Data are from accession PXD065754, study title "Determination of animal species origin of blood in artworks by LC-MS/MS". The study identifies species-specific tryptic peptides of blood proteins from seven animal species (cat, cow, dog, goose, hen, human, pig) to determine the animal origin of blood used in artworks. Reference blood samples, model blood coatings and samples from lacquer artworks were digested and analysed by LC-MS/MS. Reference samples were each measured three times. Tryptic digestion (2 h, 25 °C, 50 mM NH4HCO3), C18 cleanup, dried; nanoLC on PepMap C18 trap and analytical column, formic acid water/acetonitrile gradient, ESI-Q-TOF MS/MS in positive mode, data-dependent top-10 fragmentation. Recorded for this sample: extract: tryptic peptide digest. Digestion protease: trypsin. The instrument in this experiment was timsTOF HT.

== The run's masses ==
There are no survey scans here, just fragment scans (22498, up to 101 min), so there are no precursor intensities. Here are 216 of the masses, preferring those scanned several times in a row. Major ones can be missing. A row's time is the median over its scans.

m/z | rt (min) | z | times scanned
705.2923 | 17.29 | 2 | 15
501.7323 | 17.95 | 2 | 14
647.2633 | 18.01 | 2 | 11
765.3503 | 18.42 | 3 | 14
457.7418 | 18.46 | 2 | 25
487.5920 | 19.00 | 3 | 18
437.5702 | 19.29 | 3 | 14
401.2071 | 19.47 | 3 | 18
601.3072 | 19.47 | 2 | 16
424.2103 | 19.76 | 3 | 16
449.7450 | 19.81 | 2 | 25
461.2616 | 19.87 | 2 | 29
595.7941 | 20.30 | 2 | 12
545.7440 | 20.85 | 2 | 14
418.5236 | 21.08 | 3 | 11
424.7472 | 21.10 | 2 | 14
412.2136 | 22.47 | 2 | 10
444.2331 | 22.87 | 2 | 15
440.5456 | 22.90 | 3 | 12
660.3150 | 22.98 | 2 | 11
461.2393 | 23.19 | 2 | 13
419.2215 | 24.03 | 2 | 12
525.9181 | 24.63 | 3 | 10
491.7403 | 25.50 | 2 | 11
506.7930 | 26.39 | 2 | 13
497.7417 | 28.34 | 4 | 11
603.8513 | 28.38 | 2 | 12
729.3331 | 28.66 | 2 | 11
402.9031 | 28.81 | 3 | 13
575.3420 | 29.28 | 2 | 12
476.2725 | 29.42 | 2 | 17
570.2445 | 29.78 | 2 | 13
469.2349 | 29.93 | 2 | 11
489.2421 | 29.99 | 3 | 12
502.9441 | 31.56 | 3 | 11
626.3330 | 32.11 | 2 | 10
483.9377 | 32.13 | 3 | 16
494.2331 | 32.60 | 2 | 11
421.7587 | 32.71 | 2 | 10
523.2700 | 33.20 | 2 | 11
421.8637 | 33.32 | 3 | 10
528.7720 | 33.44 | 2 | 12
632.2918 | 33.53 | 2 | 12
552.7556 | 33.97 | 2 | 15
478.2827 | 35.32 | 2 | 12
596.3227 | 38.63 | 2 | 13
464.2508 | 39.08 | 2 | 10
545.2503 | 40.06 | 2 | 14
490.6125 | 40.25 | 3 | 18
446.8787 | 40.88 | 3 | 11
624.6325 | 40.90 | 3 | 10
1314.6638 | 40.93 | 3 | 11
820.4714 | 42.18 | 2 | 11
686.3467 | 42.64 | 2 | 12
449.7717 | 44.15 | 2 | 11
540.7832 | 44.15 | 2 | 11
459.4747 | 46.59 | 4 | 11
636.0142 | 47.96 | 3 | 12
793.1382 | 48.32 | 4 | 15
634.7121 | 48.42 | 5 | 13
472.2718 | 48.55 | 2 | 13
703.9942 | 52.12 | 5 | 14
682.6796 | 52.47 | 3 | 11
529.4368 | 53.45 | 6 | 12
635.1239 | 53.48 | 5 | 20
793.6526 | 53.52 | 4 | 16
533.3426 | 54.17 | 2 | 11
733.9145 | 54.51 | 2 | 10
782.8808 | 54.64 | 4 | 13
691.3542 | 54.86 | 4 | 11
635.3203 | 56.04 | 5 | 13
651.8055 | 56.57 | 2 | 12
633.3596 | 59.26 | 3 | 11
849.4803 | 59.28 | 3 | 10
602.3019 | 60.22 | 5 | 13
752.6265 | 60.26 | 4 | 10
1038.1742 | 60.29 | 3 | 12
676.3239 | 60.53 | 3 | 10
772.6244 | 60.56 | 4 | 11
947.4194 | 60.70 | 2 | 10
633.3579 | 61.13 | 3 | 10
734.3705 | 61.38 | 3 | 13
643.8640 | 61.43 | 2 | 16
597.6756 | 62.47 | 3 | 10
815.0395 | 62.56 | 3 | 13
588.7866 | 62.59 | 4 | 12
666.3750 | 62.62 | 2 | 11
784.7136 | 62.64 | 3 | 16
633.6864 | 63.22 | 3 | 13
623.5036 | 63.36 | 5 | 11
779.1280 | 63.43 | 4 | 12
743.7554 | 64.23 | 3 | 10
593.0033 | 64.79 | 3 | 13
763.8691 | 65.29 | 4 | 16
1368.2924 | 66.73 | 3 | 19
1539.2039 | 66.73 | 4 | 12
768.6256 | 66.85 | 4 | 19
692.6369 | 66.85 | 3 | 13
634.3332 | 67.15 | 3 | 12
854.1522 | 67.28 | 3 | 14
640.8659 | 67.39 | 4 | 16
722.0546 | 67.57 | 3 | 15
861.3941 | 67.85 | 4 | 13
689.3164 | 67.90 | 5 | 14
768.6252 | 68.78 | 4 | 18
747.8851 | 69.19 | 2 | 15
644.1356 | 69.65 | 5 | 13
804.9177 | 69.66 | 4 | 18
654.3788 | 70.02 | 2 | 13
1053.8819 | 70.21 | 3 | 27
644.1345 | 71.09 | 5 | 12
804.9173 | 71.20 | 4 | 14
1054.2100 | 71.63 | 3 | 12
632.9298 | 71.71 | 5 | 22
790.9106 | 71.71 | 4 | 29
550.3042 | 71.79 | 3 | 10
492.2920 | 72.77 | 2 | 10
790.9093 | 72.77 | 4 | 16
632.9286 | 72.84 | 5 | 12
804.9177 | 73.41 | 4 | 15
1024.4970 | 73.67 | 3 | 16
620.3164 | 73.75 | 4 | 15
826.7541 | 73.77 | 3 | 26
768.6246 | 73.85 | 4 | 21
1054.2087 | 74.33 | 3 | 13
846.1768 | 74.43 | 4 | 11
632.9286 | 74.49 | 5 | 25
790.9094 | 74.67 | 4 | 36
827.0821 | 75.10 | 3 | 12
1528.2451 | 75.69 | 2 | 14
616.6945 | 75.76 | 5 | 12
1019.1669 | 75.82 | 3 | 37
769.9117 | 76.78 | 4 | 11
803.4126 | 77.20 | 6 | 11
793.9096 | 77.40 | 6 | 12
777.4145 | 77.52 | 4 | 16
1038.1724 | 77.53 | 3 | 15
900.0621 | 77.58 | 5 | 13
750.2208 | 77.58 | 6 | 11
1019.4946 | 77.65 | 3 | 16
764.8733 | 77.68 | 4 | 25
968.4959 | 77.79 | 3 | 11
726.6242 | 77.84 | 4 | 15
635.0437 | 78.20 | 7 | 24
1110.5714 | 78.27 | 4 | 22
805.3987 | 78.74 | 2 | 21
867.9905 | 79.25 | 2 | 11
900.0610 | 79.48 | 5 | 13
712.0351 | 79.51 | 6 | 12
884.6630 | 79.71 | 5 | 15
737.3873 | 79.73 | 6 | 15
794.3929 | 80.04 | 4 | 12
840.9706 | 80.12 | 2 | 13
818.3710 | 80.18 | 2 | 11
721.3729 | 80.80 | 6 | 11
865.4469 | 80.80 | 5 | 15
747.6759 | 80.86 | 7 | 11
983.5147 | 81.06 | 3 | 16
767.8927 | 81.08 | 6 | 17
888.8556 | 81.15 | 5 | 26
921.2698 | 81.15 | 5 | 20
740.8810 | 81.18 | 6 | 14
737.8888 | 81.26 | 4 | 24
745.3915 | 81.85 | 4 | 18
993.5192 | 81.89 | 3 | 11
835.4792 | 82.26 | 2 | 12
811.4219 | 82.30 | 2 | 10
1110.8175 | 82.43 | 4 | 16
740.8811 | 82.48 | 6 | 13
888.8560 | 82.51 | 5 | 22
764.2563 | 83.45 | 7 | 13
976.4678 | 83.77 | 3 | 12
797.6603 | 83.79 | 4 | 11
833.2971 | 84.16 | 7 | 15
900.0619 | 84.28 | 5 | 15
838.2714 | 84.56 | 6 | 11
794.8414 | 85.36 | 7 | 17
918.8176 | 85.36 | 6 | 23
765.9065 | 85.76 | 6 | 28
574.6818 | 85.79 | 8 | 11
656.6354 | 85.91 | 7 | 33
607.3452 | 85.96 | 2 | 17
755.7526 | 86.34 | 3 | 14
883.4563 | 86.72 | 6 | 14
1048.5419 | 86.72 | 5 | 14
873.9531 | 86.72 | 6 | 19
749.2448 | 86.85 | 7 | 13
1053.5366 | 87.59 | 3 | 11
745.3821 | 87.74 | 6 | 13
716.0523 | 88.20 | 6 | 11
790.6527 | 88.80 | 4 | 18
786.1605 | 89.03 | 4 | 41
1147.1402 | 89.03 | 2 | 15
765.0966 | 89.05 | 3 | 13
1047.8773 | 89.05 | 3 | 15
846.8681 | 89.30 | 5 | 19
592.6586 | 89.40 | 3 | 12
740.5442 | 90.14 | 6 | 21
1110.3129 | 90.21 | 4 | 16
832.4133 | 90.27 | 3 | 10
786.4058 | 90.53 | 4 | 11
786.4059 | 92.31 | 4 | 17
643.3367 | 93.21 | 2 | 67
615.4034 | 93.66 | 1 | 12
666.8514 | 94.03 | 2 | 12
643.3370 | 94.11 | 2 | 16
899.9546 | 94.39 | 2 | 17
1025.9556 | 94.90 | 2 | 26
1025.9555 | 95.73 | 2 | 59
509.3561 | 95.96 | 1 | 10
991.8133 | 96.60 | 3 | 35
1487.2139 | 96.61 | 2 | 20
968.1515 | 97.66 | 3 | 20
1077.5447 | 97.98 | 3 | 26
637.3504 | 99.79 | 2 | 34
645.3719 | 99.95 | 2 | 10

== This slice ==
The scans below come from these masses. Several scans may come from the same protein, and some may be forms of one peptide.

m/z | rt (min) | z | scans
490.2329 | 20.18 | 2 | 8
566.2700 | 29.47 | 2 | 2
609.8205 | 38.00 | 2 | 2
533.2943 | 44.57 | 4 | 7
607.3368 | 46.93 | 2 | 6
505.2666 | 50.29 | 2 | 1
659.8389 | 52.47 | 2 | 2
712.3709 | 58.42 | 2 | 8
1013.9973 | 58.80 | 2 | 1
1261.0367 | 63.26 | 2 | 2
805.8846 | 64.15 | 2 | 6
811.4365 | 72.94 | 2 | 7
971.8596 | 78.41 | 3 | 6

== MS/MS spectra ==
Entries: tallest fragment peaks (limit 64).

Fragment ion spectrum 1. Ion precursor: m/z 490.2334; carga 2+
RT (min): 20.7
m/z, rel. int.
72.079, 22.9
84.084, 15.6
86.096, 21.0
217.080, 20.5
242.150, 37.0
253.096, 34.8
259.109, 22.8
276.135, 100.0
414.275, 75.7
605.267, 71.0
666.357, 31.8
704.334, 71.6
Possible identities:
1) FQVDSNNR - likely
Peak assignments:
605.27	y5
704.33	y6
276.14	b2
259.11	b2-NH3
72.08	imm V

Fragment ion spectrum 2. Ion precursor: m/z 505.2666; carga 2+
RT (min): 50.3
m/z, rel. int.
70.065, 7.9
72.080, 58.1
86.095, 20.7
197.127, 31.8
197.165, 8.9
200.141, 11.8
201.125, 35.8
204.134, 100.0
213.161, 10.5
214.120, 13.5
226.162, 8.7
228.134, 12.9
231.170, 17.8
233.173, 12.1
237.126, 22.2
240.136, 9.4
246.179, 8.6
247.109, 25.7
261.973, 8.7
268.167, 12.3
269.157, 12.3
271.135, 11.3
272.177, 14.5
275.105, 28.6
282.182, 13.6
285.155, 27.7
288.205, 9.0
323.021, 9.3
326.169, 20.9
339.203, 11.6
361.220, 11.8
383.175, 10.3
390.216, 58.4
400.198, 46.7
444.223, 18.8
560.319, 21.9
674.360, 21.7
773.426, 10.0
Possible identities: no reliable match

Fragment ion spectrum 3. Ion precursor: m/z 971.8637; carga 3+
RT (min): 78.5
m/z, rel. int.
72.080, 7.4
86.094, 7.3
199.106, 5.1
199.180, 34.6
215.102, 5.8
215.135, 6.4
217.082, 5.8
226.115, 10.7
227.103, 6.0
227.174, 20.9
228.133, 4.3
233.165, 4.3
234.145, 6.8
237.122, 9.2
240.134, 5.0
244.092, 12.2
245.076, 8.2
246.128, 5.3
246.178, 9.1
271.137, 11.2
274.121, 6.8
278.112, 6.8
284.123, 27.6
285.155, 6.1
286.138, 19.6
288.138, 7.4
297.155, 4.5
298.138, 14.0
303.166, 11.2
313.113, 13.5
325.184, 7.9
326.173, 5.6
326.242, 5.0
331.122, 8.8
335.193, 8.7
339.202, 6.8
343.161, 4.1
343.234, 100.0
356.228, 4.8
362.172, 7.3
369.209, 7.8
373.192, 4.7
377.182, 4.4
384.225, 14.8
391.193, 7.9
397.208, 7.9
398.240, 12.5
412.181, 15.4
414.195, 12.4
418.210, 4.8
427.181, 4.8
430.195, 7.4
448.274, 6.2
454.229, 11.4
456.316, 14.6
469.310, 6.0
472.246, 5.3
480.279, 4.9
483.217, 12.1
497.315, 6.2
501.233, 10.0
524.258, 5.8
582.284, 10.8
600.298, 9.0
Possible identities:
1) AVDQSVLLMRPEAELSAASVYNLLPVK - probable
Peak assignments:
246.18	y2
343.23	y3
456.32	y4
286.14	b3
414.20	b4
501.23	b5
600.30	b6
483.22	b5-H2O
582.28	b6-H2O
298.14	int PEA
313.11	int DQS-H2O
326.24	int VLL
331.12	int DQS
343.16	int VDQ
377.18	int VYN
391.19	int YNL
427.18	int PEAE
72.08	imm V
86.09	imm L/I

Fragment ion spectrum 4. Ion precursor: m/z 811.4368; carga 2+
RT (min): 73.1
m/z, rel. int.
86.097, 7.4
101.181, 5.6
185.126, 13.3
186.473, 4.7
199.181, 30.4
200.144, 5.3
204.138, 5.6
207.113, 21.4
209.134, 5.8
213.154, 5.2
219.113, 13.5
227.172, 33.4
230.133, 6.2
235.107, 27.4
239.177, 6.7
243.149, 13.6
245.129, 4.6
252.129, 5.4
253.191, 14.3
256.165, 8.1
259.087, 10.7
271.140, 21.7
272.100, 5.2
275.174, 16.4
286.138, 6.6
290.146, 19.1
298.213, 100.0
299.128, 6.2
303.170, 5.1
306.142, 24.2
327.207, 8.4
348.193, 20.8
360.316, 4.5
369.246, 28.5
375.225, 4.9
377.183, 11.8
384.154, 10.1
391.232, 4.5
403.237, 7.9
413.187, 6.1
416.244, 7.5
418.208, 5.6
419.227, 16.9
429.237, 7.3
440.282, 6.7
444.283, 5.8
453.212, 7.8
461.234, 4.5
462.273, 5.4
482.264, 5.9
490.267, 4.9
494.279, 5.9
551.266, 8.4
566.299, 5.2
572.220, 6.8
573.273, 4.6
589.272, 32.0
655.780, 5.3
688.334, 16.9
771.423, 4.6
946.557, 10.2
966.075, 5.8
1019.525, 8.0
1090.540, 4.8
Possible identities:
1) ALLAYAFALVGNQDR - confident
Peak assignments:
290.15	y2
418.21	y3
589.27	y5
688.33	y6
1019.53	y9
185.13	b2
298.21	b3
369.25	b4
271.14	int VGN
348.19	int LAY
419.23	int LAYA
453.21	int AYAF
86.10	imm L/I

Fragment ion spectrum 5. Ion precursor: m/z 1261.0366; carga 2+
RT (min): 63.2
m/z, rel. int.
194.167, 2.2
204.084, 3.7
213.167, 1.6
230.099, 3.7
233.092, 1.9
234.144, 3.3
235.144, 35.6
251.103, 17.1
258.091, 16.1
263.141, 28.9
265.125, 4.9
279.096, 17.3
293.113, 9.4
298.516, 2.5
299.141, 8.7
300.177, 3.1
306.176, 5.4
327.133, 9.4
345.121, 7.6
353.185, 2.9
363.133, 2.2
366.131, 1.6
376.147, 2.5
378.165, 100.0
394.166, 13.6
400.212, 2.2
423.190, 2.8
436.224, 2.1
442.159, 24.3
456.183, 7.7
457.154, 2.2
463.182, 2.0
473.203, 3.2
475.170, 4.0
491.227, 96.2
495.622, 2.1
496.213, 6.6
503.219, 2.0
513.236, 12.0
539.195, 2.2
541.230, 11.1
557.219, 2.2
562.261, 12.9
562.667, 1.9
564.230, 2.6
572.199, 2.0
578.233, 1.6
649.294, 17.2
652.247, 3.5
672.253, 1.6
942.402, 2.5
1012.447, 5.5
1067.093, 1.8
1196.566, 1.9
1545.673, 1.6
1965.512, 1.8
Possible identities:
1) VYDYYETDEFAIAEYSAPC[Carbamidomethyl]SK - probable
Peak assignments:
234.14	y2
491.23	y4
562.26	y5
649.29	y6
1012.45	y9
1196.57	y11
263.14	b2
378.17	b3
541.23	b4
235.14	a2
513.24	a4
233.09	int YS-H2O
251.10	int YS
258.09	int PC[Carbamidomethyl]
279.10	int YD
293.11	int YE
327.13	int YY
345.12	int PC[Carbamidomethyl]S
442.16	int YDY
463.18	int DEFA
557.22	int YYET

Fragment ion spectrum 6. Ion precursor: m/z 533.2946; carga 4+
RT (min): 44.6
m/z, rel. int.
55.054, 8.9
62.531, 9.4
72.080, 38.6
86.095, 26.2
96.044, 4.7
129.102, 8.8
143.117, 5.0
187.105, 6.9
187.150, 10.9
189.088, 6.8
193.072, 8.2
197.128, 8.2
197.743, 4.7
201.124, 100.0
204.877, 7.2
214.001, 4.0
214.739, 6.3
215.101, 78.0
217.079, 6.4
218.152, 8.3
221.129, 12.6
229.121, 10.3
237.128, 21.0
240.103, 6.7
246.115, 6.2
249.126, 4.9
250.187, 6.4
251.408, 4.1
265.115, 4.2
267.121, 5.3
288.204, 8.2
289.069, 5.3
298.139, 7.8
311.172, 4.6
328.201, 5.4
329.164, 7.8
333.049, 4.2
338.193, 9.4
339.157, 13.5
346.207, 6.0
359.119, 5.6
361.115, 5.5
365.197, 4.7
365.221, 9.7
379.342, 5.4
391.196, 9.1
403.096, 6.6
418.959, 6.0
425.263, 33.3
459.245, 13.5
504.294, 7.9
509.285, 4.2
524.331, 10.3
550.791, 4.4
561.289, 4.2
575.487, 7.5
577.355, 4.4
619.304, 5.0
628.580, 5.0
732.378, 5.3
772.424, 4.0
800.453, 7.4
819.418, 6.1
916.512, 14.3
Possible identities:
1) VDLSFRPAQSLPASHVHLR - probable
Peak assignments:
288.20	y2
425.26	y3
524.33	y4
916.51	y8
215.10	b2
504.29	int LSFR
72.08	imm V
86.10	imm L/I

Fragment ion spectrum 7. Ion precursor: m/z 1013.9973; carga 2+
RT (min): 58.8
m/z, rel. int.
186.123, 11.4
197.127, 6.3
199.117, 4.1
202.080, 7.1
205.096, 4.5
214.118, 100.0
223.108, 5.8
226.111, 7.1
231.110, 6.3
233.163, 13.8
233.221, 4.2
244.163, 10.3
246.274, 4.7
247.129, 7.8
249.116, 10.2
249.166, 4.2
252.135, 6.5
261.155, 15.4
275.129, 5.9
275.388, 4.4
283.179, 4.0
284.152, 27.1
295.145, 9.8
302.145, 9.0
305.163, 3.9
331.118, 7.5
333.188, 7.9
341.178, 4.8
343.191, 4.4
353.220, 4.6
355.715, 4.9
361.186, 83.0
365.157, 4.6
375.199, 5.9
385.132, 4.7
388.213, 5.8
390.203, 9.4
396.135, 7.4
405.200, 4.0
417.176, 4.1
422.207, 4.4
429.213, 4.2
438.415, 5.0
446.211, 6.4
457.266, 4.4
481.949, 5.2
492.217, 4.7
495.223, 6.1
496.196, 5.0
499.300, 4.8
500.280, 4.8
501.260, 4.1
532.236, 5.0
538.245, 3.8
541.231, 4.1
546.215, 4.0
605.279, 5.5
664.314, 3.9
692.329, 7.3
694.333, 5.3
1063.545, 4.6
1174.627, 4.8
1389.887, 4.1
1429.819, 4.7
Possible identities:
1) NVFINGIMYSPVSNTNEK - probable
Peak assignments:
390.20	y3
605.28	y5
692.33	y6
214.12	b2
361.19	b3
186.12	a2
333.19	a3
375.20	int FIN
495.22	int IMYS

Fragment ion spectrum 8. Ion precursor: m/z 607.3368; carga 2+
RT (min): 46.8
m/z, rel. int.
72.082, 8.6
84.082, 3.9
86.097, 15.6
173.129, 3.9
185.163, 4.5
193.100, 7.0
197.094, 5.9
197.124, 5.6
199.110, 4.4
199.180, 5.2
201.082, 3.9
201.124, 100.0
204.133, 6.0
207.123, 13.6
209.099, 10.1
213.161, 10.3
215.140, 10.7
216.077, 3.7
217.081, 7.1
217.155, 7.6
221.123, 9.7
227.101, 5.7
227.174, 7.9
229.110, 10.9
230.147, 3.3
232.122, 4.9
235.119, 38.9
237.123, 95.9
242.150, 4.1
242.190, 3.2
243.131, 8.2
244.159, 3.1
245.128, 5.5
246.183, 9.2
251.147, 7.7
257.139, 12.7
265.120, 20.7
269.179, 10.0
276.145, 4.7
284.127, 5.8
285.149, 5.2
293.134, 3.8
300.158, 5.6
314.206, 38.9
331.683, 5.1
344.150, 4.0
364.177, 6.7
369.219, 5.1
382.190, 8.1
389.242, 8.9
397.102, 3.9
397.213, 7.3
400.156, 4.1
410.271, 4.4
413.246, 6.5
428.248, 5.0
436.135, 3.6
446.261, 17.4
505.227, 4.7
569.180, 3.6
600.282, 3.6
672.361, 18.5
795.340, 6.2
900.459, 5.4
Possible identities:
1) SLLVEPEGLEK - confident
Peak assignments:
389.24	y3
446.26	y4
672.36	y6
900.46	y8
201.12	b2
314.21	b3
428.25	y4-H2O
173.13	a2
284.13	int PEG
300.16	int EGL
72.08	imm V
84.08	imm K-NH3
86.10	imm L/I

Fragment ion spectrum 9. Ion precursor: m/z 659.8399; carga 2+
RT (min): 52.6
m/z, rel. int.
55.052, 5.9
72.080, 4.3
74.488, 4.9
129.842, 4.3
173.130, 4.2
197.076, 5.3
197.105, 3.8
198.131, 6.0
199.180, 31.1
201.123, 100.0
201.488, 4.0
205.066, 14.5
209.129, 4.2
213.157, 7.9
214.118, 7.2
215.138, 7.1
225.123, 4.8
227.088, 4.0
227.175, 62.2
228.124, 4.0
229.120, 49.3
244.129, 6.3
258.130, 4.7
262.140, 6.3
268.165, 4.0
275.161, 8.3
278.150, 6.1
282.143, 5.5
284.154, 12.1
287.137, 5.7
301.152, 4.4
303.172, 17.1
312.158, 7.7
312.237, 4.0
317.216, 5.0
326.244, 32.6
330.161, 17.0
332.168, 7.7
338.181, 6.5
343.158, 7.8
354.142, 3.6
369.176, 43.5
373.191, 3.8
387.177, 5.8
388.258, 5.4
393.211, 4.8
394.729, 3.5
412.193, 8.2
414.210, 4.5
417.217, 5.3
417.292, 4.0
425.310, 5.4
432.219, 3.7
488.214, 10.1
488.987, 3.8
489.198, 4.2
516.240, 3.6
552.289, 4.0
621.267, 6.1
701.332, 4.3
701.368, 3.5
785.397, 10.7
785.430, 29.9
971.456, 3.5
Possible identities:
1) DLTGFPASLNQR - probable
Peak assignments:
303.17	y2
417.22	y3
785.43	y7
393.21	y7^2
229.12	b2
330.16	b3
387.18	b4
312.16	b3-H2O
369.18	b4-H2O
516.24	b5-H2O
201.12	a2
215.14	int LT

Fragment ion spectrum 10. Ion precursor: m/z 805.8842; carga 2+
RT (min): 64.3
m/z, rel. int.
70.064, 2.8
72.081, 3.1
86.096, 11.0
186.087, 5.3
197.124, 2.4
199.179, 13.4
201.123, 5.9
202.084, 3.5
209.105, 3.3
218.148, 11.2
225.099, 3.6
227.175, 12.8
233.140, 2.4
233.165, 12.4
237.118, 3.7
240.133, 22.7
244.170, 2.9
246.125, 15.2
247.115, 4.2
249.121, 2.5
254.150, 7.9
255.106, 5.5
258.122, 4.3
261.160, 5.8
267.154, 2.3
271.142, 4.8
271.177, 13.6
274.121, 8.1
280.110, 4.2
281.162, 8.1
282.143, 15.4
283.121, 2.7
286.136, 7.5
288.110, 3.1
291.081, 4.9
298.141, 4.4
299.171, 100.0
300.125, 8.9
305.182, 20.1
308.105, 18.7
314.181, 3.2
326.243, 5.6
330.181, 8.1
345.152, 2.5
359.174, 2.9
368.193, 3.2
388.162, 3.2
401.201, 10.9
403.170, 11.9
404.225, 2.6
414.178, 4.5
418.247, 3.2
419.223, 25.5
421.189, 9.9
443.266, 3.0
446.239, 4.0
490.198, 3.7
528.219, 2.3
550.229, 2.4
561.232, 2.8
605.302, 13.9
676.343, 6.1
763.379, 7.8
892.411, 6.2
Possible identities:
1) NALFC[Carbamidomethyl]LESAWNSAK - confident
Peak assignments:
218.15	y2
305.18	y3
419.22	y4
605.30	y5
676.34	y6
763.38	y7
892.41	y8
186.09	b2
299.17	b3
446.24	b4
201.12	y2-NH3
281.16	b3-H2O
282.14	b3-NH3
271.18	a3
418.25	a4
202.08	int NS
233.17	int LF-CO
246.13	int C[Carbamidomethyl]L-CO
258.12	int AW
261.16	int LF
274.12	int C[Carbamidomethyl]L
280.11	int FC[Carbamidomethyl]-CO
308.11	int FC[Carbamidomethyl]
388.16	int WNS
401.20	int LESA
421.19	int LFC[Carbamidomethyl]
490.20	int C[Carbamidomethyl]LES
550.23	int FC[Carbamidomethyl]LE
86.10	imm L/I

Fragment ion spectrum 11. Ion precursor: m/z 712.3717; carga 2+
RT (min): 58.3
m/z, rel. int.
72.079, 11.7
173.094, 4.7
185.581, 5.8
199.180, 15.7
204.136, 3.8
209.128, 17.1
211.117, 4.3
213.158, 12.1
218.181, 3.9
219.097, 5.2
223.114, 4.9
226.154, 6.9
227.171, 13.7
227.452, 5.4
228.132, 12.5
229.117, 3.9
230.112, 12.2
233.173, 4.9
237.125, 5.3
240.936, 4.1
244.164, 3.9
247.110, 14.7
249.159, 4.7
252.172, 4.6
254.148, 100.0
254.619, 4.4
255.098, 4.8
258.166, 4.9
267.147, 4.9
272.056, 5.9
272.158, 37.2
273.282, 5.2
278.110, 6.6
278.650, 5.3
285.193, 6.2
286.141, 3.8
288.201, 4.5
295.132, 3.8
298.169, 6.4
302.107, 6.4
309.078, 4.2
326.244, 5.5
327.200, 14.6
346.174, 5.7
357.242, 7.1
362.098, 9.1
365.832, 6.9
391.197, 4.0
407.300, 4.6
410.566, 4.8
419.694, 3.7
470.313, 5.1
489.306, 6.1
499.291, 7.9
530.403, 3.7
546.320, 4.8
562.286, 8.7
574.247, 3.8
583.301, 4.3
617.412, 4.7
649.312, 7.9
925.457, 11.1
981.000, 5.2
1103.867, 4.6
Possible identities:
1) ATVLNYLSNC[Carbamidomethyl]IR - confident
Peak assignments:
288.20	y2
562.29	y4
649.31	y5
925.46	y7
173.09	b2
272.16	b3
499.29	b5
254.15	b3-H2O
244.16	a3
391.20	int LNY
72.08	imm V

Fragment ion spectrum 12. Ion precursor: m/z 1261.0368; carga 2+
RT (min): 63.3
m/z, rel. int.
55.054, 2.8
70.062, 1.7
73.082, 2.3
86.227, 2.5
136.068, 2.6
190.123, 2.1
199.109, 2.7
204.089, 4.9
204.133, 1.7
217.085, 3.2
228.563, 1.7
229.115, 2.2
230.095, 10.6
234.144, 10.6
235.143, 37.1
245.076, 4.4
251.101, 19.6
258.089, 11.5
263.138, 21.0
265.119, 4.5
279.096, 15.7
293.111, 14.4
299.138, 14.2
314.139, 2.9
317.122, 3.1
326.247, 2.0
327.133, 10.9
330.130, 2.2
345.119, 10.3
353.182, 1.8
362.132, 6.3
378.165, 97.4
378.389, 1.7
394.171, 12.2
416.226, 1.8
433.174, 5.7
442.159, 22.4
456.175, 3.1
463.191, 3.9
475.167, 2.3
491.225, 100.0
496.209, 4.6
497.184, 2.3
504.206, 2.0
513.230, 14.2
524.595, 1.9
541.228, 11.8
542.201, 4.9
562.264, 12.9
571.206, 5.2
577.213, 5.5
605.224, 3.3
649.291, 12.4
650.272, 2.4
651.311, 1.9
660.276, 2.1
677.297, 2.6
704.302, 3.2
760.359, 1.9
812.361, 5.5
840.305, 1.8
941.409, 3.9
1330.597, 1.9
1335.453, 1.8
Same precursor as scan 5 and at about the same time. Recurring here: that scan's b2, b3, b4, y2, y4, y5 and y6.
Possible identities:
1) VYDYYETDEFAIAEYSAPC[Carbamidomethyl]SK - confident
Peak assignments:
234.14	y2
394.17	y3
491.23	y4
562.26	y5
649.29	y6
812.36	y7
941.41	y8
263.14	b2
378.17	b3
541.23	b4
235.14	a2
513.23	a4
230.10	int PC[Carbamidomethyl]-CO
245.08	int DE
251.10	int YS
258.09	int PC[Carbamidomethyl]
265.12	int YE-CO
279.10	int YD
293.11	int YE
299.14	int YY-CO
327.13	int YY
345.12	int PC[Carbamidomethyl]S
442.16	int YDY
456.18	int YYE
475.17	int ETDE
571.21	int DYYE
605.22	int YDYY

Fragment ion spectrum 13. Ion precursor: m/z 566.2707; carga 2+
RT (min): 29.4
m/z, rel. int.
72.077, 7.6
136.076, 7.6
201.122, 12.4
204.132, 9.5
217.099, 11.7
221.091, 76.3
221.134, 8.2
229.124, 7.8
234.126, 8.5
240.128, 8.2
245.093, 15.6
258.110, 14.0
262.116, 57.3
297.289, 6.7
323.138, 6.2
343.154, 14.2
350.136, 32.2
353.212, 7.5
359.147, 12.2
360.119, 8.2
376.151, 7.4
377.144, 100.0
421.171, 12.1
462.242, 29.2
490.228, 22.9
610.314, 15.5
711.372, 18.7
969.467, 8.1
Possible identities:
1) YGEATFTGTGK - confident
Peak assignments:
204.13	y2
610.31	y6
711.37	y7
221.09	b2
350.14	b3
421.17	b4
258.11	int GEA
136.08	imm Y

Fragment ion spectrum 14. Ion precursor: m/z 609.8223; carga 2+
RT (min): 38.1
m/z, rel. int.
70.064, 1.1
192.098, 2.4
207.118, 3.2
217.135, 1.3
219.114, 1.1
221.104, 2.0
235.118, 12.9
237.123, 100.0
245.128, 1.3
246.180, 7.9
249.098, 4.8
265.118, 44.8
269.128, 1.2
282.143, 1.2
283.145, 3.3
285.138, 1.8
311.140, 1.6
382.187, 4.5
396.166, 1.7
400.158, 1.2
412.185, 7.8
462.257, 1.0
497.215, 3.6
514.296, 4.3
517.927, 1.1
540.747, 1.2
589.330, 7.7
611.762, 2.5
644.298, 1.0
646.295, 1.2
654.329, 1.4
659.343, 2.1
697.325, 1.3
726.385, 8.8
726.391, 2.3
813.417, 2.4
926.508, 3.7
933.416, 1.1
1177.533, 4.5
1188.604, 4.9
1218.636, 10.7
Possible identities:
1) PTTNMVITDVK - possible
Peak assignments:
246.18	y2
462.26	y4
644.30	b6
282.14	b3-H2O
1218.64	prec
70.06	imm P

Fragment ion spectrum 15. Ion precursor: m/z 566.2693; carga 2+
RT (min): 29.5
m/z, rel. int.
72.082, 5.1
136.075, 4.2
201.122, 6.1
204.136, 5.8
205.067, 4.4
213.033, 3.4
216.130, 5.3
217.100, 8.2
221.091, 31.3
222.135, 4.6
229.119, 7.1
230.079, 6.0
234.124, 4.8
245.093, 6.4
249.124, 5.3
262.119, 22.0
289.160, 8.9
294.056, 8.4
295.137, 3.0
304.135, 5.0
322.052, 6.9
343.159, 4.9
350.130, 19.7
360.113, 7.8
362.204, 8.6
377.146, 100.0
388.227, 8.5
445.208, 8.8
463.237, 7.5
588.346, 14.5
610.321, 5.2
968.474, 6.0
The same precursor as scan 13 and at about the same time. Recurring here: that scan's b2, b3, y2 and y6.
Possible identities:
1) YGEATFTGTGK - confident
Peak assignments:
204.14	y2
362.20	y4
610.32	y6
968.47	y10
221.09	b2
350.13	b3
136.08	imm Y

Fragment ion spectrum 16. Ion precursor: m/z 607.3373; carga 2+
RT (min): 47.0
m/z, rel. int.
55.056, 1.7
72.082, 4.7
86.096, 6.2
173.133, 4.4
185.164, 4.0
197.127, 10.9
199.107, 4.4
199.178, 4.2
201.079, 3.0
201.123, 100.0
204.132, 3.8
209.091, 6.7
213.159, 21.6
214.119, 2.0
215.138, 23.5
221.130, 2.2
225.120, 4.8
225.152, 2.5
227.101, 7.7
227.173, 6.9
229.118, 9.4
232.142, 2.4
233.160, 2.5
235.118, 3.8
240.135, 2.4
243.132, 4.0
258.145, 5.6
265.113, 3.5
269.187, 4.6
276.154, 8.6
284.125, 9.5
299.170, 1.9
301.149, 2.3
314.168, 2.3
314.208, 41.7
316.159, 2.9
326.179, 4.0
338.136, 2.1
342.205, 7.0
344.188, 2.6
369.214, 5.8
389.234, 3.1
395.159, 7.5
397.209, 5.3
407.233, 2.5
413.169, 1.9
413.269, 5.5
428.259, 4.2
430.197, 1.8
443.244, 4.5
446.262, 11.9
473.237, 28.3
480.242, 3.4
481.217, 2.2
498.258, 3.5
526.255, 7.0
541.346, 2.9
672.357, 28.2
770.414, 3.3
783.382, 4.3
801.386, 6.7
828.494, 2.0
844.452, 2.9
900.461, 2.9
Same precursor as scan 8 and at about the same time. Recurring here: that scan's b2, b3, y3, y4, y6 and y8.
Possible identities:
1) SLLVEPEGLEK - confident
Peak assignments:
276.15	y2
389.23	y3
446.26	y4
672.36	y6
801.39	y7
900.46	y8
201.12	b2
314.21	b3
413.27	b4
258.15	y2-H2O
428.26	y4-H2O
783.38	y7-H2O
185.16	int LV-CO
199.11	int EP-CO
199.18	int LL-CO
209.09	int EP-H2O
213.16	int LV
215.14	int LE-CO
225.12	int LE-H2O
227.10	int EP
227.17	int LL
229.12	int VE
243.13	int LE
284.13	int PEG
397.21	int PEGL
72.08	imm V
86.10	imm L/I

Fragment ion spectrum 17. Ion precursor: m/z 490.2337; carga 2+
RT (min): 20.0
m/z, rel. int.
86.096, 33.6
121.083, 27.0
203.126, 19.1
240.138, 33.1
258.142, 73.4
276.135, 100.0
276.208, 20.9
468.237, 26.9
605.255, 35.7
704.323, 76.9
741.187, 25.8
Possible identities:
1) FQVDSNNR - likely
Peak assignments:
605.26	y5
704.32	y6
276.14	b2

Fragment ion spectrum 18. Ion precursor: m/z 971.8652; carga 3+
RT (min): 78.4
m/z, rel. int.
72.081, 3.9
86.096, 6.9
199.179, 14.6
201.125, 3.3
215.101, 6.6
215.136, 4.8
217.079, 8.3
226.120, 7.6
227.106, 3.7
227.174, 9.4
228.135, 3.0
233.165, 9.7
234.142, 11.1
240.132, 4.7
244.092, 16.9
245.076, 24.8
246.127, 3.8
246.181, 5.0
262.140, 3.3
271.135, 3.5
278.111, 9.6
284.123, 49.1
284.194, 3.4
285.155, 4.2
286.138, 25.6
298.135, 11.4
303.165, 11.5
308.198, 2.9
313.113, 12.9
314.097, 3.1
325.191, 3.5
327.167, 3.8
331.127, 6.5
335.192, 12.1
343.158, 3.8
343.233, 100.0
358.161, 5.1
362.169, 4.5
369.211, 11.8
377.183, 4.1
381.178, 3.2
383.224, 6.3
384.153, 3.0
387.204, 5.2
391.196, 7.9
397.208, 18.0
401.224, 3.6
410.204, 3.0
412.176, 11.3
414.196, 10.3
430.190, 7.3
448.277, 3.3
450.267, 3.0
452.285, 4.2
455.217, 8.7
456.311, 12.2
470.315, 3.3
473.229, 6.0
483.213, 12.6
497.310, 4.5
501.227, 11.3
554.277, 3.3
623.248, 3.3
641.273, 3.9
Same precursor as scan 3 and at about the same time. Shared peaks include scan 3's b3, b4, b5, y2, y3 and y4.
Possible identities:
1) AVDQSVLLMRPEAELSAASVYNLLPVK - possible
Peak assignments:
246.18	y2
343.23	y3
456.31	y4
286.14	b3
414.20	b4
501.23	b5
483.21	b5-H2O
473.23	a5
343.16	int VDQ
391.20	int YNL
430.19	int VDQS
72.08	imm V
86.10	imm L/I

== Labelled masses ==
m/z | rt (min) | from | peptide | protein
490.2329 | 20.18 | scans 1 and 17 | FQVDSNNR (uncertain) | A2M, if the peptide is right
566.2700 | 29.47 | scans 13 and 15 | YGEATFTGTGK | A2M
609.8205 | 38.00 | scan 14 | PTTNMVITDVK (only a guess) | A2M, if the peptide is right
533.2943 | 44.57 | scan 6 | VDLSFRPAQSLPASHVHLR | A2M
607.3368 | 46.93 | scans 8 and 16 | SLLVEPEGLEK | A2M
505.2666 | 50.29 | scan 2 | unknown | -
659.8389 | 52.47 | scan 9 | DLTGFPASLNQR | A2M
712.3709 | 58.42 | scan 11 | ATVLNYLSNC[Carbamidomethyl]IR | A2M
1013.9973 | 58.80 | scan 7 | NVFINGIMYSPVSNTNEK | A2M
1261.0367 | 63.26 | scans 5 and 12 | VYDYYETDEFAIAEYSAPC[Carbamidomethyl]SK | A2M
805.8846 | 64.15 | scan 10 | NALFC[Carbamidomethyl]LESAWNSAK | A2M
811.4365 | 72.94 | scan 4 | ALLAYAFALVGNQDR | A2M
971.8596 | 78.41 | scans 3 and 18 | AVDQSVLLMRPEAELSAASVYNLLPVK | A2M

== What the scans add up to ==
- Scans 3, 4, 5, 6, 7, 8, 9, 10, 11, 12, 13, 15 and 16: 10 peptides of Alpha-2-macroglobulin (A2M, A0ABI7YCN6). These scans cover residues 557-575, 588-626, 638-655, 804-815, 892-902, 1113-1126, 1138-1152, 1254-1264 and 1439-1459 of its 1464 residues. Scans 1, 14, 17 and 18 may belong here too.